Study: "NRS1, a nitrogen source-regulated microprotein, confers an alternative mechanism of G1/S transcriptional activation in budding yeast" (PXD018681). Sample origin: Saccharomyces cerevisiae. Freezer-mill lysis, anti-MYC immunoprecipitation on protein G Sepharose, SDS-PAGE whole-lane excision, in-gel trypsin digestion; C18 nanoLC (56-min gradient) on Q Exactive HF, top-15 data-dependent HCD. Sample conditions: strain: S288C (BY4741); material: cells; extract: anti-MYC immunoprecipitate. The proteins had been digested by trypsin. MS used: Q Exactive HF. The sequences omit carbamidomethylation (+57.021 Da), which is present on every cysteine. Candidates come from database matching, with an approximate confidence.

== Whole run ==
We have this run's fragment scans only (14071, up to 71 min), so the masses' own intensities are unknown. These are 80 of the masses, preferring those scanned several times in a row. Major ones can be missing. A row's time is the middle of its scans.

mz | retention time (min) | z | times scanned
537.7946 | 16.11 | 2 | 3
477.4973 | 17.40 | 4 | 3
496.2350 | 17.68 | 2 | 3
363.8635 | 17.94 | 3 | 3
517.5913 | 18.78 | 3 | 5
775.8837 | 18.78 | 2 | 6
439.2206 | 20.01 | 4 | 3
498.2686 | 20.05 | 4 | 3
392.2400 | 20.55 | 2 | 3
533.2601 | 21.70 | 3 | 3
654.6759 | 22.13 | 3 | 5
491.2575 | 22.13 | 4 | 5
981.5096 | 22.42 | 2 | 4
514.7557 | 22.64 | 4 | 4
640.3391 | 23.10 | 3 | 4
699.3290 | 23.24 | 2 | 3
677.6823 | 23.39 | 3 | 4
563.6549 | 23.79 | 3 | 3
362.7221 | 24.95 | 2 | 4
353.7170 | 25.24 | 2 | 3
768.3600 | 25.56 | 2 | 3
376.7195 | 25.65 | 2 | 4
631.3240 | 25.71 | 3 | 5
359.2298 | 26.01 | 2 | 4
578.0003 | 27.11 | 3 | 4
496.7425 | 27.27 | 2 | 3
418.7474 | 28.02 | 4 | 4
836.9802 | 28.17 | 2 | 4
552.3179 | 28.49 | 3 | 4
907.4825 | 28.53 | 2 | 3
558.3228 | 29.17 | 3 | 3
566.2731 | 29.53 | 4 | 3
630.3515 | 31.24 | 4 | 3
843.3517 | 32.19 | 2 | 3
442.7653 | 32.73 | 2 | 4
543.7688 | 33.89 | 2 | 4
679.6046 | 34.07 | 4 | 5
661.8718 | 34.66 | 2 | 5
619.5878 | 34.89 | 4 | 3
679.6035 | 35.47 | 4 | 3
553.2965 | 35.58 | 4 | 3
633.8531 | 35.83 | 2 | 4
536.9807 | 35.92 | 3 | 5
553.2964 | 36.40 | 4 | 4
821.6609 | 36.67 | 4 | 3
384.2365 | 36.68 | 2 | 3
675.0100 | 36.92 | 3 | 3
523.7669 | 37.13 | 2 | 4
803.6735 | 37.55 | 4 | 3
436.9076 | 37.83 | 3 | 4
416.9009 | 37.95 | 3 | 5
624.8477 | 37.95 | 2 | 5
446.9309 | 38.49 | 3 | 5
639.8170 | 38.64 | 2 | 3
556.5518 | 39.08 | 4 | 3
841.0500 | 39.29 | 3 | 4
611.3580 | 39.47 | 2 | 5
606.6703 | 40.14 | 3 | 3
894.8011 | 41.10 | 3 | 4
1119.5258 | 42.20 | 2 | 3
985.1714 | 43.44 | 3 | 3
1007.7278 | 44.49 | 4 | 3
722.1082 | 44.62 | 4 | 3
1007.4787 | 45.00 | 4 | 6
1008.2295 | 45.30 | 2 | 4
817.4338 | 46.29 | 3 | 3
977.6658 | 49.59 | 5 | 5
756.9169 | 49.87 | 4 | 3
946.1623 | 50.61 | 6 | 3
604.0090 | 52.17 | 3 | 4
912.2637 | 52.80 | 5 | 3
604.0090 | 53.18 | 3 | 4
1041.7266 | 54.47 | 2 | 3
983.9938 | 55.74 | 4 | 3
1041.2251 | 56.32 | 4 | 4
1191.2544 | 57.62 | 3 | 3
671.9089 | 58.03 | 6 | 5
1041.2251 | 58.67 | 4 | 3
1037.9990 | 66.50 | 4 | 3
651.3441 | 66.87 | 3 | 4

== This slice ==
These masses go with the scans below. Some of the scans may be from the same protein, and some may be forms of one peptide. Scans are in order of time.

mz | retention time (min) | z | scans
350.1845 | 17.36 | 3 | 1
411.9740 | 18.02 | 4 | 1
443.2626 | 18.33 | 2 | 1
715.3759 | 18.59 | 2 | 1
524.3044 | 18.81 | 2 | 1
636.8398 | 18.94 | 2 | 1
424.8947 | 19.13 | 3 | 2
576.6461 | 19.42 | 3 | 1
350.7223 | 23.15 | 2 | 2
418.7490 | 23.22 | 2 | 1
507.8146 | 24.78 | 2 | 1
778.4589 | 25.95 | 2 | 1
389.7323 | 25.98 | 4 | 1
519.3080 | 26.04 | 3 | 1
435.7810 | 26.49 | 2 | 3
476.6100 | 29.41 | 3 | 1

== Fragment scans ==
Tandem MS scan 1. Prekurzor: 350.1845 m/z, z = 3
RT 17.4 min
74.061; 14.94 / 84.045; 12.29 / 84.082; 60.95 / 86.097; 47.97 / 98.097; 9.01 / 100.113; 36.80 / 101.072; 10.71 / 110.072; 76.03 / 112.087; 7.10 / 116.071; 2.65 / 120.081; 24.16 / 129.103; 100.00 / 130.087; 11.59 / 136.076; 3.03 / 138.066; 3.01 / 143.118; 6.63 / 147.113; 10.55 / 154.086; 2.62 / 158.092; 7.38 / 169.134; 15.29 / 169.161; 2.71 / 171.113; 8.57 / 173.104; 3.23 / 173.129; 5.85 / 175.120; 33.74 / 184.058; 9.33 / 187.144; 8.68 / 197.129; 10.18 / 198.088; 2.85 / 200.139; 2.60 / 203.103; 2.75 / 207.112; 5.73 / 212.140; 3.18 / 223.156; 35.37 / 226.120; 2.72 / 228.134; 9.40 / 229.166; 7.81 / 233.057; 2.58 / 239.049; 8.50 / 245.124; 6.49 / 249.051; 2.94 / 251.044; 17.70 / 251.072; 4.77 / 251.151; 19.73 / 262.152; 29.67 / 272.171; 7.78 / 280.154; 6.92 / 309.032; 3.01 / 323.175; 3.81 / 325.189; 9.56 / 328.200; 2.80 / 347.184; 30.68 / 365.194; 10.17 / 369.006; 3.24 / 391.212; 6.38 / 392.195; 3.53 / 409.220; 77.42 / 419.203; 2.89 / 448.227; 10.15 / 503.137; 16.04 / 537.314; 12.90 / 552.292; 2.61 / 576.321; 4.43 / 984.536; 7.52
Fragment assignments: 175.12 (y1); 262.15 (y2); 409.22 (y3); 537.31 (y4); 251.15 (b2); 365.19 (b3); 158.09 (y1-NH3); 245.12 (y2-NH3); 391.21 (y3-H2O); 392.20 (y3-NH3); 347.18 (b3-H2O); 223.16 (a2); 200.14 (internal IN-CO); 228.13 (internal IN); 84.08 (imm K-NH3); 86.10 (imm L/I); 110.07 (imm H); 112.09 (imm R-NH3); 120.08 (imm F)
Leading candidate: HINM[+15.9949]KFSR
Estimated probability: 99%
Lower-ranked matches: -
From: Import motor subunit, mitochondrial (SSC1, P0CS90)

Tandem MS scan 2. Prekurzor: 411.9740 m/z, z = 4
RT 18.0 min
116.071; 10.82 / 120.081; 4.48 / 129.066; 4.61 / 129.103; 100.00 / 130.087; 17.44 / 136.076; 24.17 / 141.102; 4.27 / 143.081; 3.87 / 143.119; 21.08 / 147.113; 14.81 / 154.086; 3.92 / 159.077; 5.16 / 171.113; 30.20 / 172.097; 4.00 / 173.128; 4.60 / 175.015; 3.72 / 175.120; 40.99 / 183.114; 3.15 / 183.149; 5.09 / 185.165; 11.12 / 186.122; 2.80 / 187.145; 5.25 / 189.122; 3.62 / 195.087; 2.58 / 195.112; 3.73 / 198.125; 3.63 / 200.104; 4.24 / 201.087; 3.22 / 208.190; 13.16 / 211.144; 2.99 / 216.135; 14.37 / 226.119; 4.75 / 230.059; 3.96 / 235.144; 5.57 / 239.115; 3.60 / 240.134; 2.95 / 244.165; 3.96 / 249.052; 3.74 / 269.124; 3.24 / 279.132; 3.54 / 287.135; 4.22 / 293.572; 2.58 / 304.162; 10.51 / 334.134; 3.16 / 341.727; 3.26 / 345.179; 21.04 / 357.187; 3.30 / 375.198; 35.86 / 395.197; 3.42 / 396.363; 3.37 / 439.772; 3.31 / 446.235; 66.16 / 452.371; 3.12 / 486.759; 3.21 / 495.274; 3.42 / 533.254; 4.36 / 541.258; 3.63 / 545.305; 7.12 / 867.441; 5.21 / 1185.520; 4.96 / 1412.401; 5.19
Fragment assignments: 175.12 (y1); 304.16 (y2); 375.20 (y3); 446.24 (y4); 545.31 (y5); 216.14 (b2); 486.76 (b9²⁺); 287.14 (y2-NH3); 357.19 (y3-H2O); 198.13 (b2-H2O)
Leading candidate: SKAQQKTAEQVAAER
Estimated probability: 99%
Lower-ranked matches: -
From: Large ribosomal subunit protein uL30A (RPL7A, P05737)

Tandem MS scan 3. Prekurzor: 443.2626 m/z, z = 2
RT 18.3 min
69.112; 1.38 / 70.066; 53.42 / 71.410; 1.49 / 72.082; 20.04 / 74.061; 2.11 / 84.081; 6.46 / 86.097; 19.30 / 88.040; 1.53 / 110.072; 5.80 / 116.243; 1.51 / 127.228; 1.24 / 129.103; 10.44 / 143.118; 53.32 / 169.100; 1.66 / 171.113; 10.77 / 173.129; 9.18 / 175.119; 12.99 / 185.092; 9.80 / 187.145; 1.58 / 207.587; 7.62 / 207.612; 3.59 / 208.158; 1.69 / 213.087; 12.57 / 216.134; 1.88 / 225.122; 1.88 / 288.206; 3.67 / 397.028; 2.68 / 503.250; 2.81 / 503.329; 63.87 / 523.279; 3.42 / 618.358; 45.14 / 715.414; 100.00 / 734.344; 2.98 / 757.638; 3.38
Fragment assignments: 175.12 (y1); 288.21 (y2); 503.33 (y4); 618.36 (y5); 715.41 (y6); 171.11 (b2); 143.12 (a2); 185.09 (internal PD-CO); 213.09 (internal PD); 216.13 (internal SK); 70.07 (imm P); 72.08 (imm V); 84.08 (imm K-NH3); 86.10 (imm L/I); 88.04 (imm D)
Leading candidate: AVPDSKIR
Estimated probability: 98%
Lower-ranked matches: -
From: Large ribosomal subunit protein uL16 (RPL10, P41805)

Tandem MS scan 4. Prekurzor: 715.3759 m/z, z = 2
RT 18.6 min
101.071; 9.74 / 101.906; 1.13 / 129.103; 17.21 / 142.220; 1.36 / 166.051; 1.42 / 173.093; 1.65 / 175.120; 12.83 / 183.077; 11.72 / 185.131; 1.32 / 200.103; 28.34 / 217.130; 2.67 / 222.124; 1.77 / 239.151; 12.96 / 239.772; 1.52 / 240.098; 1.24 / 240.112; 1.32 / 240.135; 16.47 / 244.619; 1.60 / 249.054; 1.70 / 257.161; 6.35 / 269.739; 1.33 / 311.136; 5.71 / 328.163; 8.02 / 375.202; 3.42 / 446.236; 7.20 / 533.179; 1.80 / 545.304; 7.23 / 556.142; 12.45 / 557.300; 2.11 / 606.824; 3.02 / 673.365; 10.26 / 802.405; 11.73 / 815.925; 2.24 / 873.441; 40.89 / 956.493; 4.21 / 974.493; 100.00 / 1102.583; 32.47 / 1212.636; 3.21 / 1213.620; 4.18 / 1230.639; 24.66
Against scan 2, this peptide measures about 215.13 Da lighter. Shared peaks include that scan's y1, y3, y4 and y5.
Fragment assignments: 175.12 (y1); 375.20 (y3); 446.24 (y4); 545.30 (y5); 673.37 (y6); 802.41 (y7); 873.44 (y8); 974.49 (y9); 1102.58 (y10); 1230.64 (y11); 200.10 (b2); 328.16 (b3); 557.30 (b5); 956.49 (y9-H2O); 1212.64 (y11-H2O); 1213.62 (y11-NH3); 606.82 (y11-H2O²⁺); 183.08 (b2-NH3); 311.14 (b3-NH3); 173.09 (internal TA); 257.16 (internal QK); 101.07 (imm Q)
Leading candidate: AQQKTAEQVAAER
Estimated probability: 99%
Lower-ranked matches: -
From: Large ribosomal subunit protein uL30A (RPL7A, P05737)

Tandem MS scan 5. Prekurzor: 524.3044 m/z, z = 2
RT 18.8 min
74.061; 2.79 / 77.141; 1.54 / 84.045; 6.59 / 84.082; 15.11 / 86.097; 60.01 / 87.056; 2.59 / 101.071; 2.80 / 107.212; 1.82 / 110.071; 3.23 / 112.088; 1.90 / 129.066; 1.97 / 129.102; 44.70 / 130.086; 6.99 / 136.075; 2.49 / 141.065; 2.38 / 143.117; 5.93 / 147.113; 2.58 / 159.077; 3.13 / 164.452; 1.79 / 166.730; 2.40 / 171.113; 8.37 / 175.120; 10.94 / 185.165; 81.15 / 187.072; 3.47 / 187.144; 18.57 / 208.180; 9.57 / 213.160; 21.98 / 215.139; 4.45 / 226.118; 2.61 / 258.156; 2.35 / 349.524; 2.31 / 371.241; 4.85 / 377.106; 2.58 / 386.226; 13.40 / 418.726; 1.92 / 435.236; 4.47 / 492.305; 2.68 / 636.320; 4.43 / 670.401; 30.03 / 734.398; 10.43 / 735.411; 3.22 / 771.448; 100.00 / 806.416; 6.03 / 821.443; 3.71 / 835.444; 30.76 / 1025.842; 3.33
Fragment assignments: 175.12 (y1); 435.24 (y3); 734.40 (y6); 835.44 (y7); 213.16 (b2); 258.16 (y2-CH4SO); 371.24 (y3-CH4SO); 670.40 (y6-CH4SO); 771.45 (y7-CH4SO); 185.17 (a2); 492.31 (prec-CH4SO²⁺); 74.06 (imm T); 84.08 (imm K-NH3); 86.10 (imm L/I); 87.06 (imm N); 112.09 (imm R-NH3)
Leading candidate: VITGNKIM[+15.9949]R
Estimated probability: 95%
Lower-ranked matches: -
From: Small ribosomal subunit protein uS15 (RPS13, P05756)

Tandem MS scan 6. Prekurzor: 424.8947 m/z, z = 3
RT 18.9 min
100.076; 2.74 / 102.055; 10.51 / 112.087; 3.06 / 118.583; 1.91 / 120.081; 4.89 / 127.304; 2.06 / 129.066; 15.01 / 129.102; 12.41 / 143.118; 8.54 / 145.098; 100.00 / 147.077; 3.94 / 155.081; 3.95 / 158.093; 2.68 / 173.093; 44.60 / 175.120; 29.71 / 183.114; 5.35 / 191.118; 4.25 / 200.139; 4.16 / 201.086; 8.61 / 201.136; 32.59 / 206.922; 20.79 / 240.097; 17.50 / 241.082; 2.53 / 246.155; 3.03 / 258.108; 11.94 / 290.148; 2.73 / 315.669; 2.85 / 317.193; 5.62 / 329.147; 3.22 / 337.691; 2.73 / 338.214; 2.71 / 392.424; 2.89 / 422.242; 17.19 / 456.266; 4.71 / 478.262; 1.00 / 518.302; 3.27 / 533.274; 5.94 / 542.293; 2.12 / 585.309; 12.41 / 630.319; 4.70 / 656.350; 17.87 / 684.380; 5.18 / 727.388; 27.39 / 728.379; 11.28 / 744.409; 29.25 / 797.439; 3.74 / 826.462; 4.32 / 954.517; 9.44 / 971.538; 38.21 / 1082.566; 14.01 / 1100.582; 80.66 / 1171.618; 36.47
Fragment assignments: 175.12 (y1); 246.16 (y2); 317.19 (y3); 744.41 (y7); 422.24 (y8²⁺); 971.54 (y9); 1100.58 (y10); 1171.62 (y11); 173.09 (b2); 158.09 (y1-NH3); 456.27 (y4-NH3); 585.31 (y5-NH3); 656.35 (y6-NH3); 727.39 (y7-NH3); 826.46 (y8-NH3); 954.52 (y9-NH3); 1082.57 (y10-H2O); 155.08 (b2-H2O); 145.10 (a2); 201.09 (internal AE); 240.10 (internal EQ-H2O); 258.11 (internal EQ); 329.15 (internal AEQ); 102.06 (imm E); 112.09 (imm R-NH3)
Leading candidate: TAEQVAAERAAR
Estimated probability: 99%
Lower-ranked matches: -
From: Large ribosomal subunit protein uL30A (RPL7A, P05737)

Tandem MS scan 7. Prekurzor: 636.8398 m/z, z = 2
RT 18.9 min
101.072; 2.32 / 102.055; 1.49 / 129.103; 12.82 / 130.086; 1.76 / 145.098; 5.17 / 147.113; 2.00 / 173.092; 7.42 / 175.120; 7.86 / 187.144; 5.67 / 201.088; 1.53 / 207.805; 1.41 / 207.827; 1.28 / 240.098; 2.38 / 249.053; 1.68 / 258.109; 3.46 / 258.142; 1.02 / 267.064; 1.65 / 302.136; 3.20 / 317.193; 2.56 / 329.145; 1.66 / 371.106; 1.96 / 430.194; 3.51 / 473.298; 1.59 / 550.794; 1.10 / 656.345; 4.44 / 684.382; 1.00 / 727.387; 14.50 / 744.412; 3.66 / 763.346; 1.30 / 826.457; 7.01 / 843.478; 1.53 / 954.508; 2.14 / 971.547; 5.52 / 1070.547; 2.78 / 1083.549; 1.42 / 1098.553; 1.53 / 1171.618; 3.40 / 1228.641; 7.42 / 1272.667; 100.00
Same neutral mass as scan 6, in a different charge state and at about the same time. Recurring here: that scan's b2, y1, y3, y7, y9 and y11.
Fragment assignments: 175.12 (y1); 317.19 (y3); 473.30 (y4); 744.41 (y7); 843.48 (y8); 971.55 (y9); 550.79 (y10²⁺); 1171.62 (y11); 173.09 (b2); 302.14 (b3); 430.19 (b4); 1098.55 (b11); 656.35 (y6-NH3); 727.39 (y7-NH3); 826.46 (y8-NH3); 954.51 (y9-NH3); 1083.55 (y10-NH3); 145.10 (a2); 1272.67 (prec); 329.15 (internal AEQ); 101.07 (imm Q); 102.06 (imm E)
Leading candidate: TAEQVAAERAAR
Estimated probability: 99%
Lower-ranked matches: -
From: Large ribosomal subunit protein uL30A (RPL7A, P05737)

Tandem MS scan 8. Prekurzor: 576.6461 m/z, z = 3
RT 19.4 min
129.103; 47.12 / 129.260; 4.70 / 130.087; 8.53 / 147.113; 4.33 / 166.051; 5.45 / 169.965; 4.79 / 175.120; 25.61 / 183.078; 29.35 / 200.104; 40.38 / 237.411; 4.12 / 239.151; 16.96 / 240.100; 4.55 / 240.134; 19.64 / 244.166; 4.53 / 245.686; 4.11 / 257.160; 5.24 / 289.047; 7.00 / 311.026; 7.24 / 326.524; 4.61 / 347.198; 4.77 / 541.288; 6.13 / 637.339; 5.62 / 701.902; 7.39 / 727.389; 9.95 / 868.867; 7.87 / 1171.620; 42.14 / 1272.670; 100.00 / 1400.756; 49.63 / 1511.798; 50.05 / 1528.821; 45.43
Relative to scan 4, this peptide measures about 298.18 Da heavier. Shared peaks include that scan's b2 and y1. Shifted by that mass: that scan's y8 to 1171.62 (y11 here), y9 to 1272.67 (y12 here), y10 to 1400.76 (y13 here), y11 to 1528.82 (y14 here).
Fragment assignments: 175.12 (y1); 1171.62 (y11); 1272.67 (y12); 1400.76 (y13); 1528.82 (y14); 200.10 (b2); 727.39 (y7-NH3); 1511.80 (y14-NH3); 183.08 (b2-NH3); 257.16 (internal QK)
Leading candidate: AQQKTAEQVAAERAAR
Estimated probability: 90%
Lower-ranked matches: -
From: Large ribosomal subunit protein uL30A (RPL7A, P05737)

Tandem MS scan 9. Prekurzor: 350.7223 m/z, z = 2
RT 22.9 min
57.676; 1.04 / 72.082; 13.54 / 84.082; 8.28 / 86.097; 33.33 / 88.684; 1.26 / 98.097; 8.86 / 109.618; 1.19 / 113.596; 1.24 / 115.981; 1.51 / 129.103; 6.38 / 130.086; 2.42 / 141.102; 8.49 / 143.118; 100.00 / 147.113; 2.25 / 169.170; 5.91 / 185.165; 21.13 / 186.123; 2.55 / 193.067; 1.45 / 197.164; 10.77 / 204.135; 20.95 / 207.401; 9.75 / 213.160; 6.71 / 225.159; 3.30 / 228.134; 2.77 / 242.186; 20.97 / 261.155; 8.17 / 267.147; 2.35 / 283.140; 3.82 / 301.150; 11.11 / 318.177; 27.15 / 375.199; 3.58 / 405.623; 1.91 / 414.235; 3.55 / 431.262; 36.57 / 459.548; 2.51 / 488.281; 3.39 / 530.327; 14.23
Fragment assignments: 147.11 (y1); 204.14 (y2); 431.26 (y4); 488.28 (y5); 213.16 (b2); 129.10 (y1-H2O); 130.09 (y1-NH3); 186.12 (y2-H2O); 414.24 (y4-NH3); 185.17 (a2); 242.19 (a3); 72.08 (imm V); 84.08 (imm K-NH3); 86.10 (imm L/I)
Leading candidate: VIGVQGK
Estimated probability: 90%
Lower-ranked matches: -
From: Transcription factor TOG1 (TOG1, P39961)

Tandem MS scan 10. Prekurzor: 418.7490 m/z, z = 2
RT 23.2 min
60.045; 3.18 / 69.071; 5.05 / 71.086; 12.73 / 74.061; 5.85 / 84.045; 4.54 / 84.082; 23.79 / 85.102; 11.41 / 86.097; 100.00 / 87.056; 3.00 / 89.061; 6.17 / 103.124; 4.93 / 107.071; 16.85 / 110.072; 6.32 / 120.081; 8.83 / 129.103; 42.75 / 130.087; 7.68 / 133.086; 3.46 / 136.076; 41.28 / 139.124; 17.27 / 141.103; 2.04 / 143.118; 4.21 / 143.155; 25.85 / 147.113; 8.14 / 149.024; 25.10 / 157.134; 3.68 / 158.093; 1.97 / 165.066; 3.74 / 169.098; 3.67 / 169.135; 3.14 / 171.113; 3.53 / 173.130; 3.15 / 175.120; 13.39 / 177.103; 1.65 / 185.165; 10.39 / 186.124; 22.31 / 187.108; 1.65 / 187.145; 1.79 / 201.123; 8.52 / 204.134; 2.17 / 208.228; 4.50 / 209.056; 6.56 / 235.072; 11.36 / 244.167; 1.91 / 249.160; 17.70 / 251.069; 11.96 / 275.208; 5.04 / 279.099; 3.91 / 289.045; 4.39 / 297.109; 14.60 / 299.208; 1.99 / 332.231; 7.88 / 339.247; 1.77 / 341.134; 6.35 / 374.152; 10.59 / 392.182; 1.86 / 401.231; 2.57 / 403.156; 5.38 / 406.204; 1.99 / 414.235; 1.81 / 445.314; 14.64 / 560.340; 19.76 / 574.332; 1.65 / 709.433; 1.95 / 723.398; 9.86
Fragment assignments: 147.11 (y1); 275.21 (y2); 332.23 (y3); 445.31 (y4); 560.34 (y5); 723.40 (y6); 392.18 (b3); 129.10 (y1-H2O); 130.09 (y1-NH3); 249.16 (a2); 299.21 (internal LGK); 414.24 (internal DLGK); 84.08 (imm K-NH3); 86.10 (imm L/I); 136.08 (imm Y)
Leading candidate: IYDLGKK
Estimated probability: 99%
Lower-ranked matches: -
From: Large ribosomal subunit protein uL16 (RPL10, P41805)

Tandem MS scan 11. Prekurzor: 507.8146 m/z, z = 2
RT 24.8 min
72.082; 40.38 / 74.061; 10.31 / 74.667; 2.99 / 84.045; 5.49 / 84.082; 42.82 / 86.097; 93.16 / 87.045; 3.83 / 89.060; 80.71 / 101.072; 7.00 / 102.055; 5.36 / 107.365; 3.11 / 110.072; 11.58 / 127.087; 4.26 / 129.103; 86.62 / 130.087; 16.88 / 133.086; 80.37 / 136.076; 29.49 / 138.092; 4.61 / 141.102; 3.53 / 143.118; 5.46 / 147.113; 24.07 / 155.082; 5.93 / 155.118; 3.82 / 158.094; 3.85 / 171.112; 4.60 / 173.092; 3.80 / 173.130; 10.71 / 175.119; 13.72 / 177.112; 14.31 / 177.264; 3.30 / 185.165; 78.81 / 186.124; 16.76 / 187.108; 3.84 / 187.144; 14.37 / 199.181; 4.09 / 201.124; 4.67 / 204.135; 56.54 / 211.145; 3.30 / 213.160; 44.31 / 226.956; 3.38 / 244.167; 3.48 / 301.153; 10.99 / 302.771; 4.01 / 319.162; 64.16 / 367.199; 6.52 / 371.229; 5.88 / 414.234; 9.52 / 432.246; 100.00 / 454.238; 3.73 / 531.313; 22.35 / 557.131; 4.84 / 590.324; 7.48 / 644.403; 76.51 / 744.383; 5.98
Fragment assignments: no ion series assigned
Leading candidate: not identified

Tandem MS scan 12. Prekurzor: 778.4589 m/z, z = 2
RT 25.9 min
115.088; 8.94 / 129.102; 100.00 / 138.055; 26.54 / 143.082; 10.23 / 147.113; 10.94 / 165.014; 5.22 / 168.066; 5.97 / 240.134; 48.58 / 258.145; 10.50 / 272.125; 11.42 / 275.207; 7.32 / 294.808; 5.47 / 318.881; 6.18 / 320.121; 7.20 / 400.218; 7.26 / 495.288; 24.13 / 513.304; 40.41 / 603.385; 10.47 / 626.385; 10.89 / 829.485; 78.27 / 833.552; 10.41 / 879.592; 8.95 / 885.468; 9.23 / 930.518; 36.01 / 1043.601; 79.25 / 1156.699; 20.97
Fragment assignments: 147.11 (y1); 275.21 (y2); 603.39 (y5); 829.49 (y7); 930.52 (y8); 1043.60 (y9); 1156.70 (y10); 143.08 (b2); 272.13 (b3); 400.22 (b4); 513.30 (b5); 626.39 (b6); 129.10 (y1-H2O); 495.29 (b5-H2O); 115.09 (a2); 240.13 (internal EK-H2O); 258.15 (internal EK)
Leading candidate: AAEKILTPESQLKK
Estimated probability: 99%
Lower-ranked matches: -
From: Large ribosomal subunit protein uL30A (RPL7A, P05737)

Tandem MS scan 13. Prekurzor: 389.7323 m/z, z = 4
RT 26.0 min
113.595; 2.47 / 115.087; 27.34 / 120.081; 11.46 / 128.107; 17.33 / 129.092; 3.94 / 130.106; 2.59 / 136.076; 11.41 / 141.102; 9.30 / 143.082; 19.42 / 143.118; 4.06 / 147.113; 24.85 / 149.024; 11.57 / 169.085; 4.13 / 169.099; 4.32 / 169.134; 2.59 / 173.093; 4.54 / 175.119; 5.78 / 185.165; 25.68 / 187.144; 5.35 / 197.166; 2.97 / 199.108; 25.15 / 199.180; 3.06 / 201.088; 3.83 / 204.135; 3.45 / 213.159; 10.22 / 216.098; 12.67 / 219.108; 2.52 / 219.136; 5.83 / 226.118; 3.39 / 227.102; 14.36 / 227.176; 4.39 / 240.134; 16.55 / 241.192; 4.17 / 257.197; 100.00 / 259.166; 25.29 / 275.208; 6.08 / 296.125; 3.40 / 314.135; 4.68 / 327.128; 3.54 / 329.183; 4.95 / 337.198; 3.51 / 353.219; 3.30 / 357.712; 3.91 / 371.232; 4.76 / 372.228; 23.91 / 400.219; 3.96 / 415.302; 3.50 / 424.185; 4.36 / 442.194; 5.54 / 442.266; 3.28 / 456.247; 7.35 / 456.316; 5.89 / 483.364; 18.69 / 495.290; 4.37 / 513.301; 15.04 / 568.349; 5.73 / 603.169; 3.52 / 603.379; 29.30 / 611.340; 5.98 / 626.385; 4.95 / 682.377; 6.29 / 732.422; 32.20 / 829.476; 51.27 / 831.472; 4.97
Same neutral mass as scan 12, in a different charge state and at about the same time. The peaks in common include scan 12's b2, b4, b5, b6, y1, y2, y5 and y7.
Fragment assignments: 147.11 (y1); 275.21 (y2); 603.38 (y5); 732.42 (y6); 829.48 (y7); 143.08 (b2); 400.22 (b4); 513.30 (b5); 626.39 (b6); 257.20 (y2-H2O); 357.71 (y6-H2O²⁺); 495.29 (b5-H2O); 115.09 (a2); 296.13 (internal PES-H2O); 314.14 (internal PES); 329.18 (internal AEK); 442.19 (internal PESQ); 442.27 (internal AEKI); 456.32 (internal KILT)
Leading candidate: AAEKILTPESQLKK
Estimated probability: 99%
Lower-ranked matches: -
From: Large ribosomal subunit protein uL30A (RPL7A, P05737)

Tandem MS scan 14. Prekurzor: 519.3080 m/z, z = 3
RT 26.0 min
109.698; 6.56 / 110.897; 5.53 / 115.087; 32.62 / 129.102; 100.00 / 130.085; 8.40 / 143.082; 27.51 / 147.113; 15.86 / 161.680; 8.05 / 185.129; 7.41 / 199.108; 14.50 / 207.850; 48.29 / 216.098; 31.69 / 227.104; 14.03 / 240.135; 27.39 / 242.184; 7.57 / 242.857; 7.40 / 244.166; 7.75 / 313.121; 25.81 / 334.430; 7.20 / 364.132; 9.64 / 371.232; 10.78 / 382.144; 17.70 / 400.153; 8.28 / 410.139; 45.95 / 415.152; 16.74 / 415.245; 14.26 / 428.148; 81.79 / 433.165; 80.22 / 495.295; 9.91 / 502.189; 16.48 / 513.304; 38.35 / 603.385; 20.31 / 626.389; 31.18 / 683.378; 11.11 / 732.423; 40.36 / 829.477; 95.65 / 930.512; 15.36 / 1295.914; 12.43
Same neutral mass as scan 12, at another charge and at about the same time. The peaks in common include that scan's b2, b5, b6, y1, y5 and y7.
Fragment assignments: 147.11 (y1); 603.39 (y5); 732.42 (y6); 829.48 (y7); 415.25 (y7²⁺); 143.08 (b2); 513.30 (b5); 626.39 (b6); 129.10 (y1-H2O); 130.09 (y1-NH3); 495.30 (b5-H2O); 115.09 (a2); 371.23 (internal EKI); 683.38 (internal PESQLK)
Leading candidate: AAEKILTPESQLKK
Estimated probability: 99%
Lower-ranked matches: -
From: Large ribosomal subunit protein uL30A (RPL7A, P05737)

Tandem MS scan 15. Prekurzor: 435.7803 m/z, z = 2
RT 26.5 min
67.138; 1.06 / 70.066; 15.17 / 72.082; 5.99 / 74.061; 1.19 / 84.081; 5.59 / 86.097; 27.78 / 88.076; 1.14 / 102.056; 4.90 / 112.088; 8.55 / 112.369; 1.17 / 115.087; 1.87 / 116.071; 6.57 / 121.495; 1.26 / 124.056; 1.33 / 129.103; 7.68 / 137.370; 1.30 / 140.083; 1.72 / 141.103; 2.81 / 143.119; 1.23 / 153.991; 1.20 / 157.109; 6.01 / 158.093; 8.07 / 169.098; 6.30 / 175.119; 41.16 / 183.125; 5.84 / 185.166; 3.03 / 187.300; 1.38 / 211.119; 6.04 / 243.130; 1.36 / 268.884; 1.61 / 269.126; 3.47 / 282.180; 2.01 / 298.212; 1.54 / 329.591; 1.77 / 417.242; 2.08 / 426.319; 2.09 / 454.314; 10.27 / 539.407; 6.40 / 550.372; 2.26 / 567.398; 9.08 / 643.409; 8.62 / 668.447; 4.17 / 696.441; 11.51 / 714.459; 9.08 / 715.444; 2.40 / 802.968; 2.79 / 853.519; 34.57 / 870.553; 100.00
Fragment assignments: 175.12 (y1); 417.24 (y3); 643.41 (y5); 714.46 (y6); 454.31 (b4); 567.40 (b5); 696.44 (b6); 157.11 (y1-H2O); 158.09 (y1-NH3); 211.12 (b2-NH3); 550.37 (b5-NH3); 426.32 (a4); 668.45 (a6); 870.55 (prec); 298.21 (internal AII); 86.10 (imm L/I); 102.06 (imm E); 112.09 (imm R-NH3)
Leading candidate: RAIILER
Estimated probability: 99%
Lower-ranked matches: -
From: Large ribosomal subunit protein uL30A (RPL7A, P05737) (or a close relative)

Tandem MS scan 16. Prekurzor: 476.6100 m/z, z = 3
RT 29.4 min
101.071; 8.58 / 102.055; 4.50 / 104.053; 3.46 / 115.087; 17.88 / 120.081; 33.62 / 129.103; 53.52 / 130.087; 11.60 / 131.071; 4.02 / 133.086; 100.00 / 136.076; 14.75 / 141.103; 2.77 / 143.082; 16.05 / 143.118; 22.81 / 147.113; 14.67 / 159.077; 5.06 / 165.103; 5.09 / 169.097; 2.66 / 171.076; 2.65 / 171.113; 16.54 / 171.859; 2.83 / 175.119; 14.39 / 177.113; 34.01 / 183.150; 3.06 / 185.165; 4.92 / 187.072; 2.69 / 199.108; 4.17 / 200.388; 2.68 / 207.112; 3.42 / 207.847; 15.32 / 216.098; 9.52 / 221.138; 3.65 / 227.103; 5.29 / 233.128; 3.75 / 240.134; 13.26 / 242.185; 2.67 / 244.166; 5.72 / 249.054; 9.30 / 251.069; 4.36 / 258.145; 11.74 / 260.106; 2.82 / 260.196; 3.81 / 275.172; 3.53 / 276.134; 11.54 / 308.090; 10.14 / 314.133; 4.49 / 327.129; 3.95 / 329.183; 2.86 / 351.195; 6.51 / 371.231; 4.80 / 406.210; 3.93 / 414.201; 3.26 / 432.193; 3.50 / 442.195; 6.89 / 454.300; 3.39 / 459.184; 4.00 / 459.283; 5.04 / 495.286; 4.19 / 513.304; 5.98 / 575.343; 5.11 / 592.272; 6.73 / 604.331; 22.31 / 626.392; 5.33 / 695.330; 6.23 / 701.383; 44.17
Compared with scan 13, the neutral mass is about 128.09 Da lighter. Shared peaks include scan 13's b2, b5, b6 and y1. Moved by the same mass: that scan's y6 to 604.33 (y5 here), y7 to 701.38 (y6 here).
Fragment assignments: 147.11 (y1); 260.20 (y2); 604.33 (y5); 701.38 (y6); 351.20 (y6²⁺); 143.08 (b2); 513.30 (b5); 626.39 (b6); 129.10 (y1-H2O); 130.09 (y1-NH3); 242.19 (y2-H2O); 371.23 (y3-NH3); 115.09 (a2); 314.13 (internal PES); 329.18 (internal AEK); 442.20 (internal PESQ); 101.07 (imm Q); 102.06 (imm E)
Leading candidate: AAEKILTPESQLK
Estimated probability: 99%
Lower-ranked matches: -
From: Large ribosomal subunit protein uL30A (RPL7A, P05737)

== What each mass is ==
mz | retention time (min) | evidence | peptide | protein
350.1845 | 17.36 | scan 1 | HINM[+15.9949]KFSR | SSC1
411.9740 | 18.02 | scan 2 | SKAQQKTAEQVAAER | RPL7A
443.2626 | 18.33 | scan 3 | AVPDSKIR | RPL10
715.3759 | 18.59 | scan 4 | AQQKTAEQVAAER | RPL7A
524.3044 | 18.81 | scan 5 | VITGNKIM[+15.9949]R | RPS13
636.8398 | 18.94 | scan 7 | TAEQVAAERAAR | RPL7A
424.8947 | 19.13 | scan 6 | TAEQVAAERAAR | RPL7A
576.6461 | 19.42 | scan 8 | AQQKTAEQVAAERAAR | RPL7A
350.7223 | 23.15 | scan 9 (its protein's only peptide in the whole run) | VIGVQGK | TOG1 (rests on one peptide)
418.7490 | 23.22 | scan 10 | IYDLGKK | RPL10
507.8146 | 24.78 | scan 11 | unknown | -
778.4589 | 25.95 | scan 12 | AAEKILTPESQLKK | RPL7A
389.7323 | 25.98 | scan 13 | AAEKILTPESQLKK | RPL7A
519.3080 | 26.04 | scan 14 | AAEKILTPESQLKK | RPL7A
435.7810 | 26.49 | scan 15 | RAIILER | RPL7A (or a close relative)
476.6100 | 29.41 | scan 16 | AAEKILTPESQLK | RPL7A

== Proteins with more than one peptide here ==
- Scans 2, 4, 6, 7, 8, 12, 13, 14, 15 and 16: 7 peptides of Large ribosomal subunit protein uL30A (RPL7A, P05737). These scans cover residues 2-33 and 41-47 of its 244 residues. 1 of the peptides could also come from a close relative.
- Scans 3 and 10: 2 peptides of Large ribosomal subunit protein uL16 (RPL10, P41805). These scans cover residues 25-39 of its 221 residues.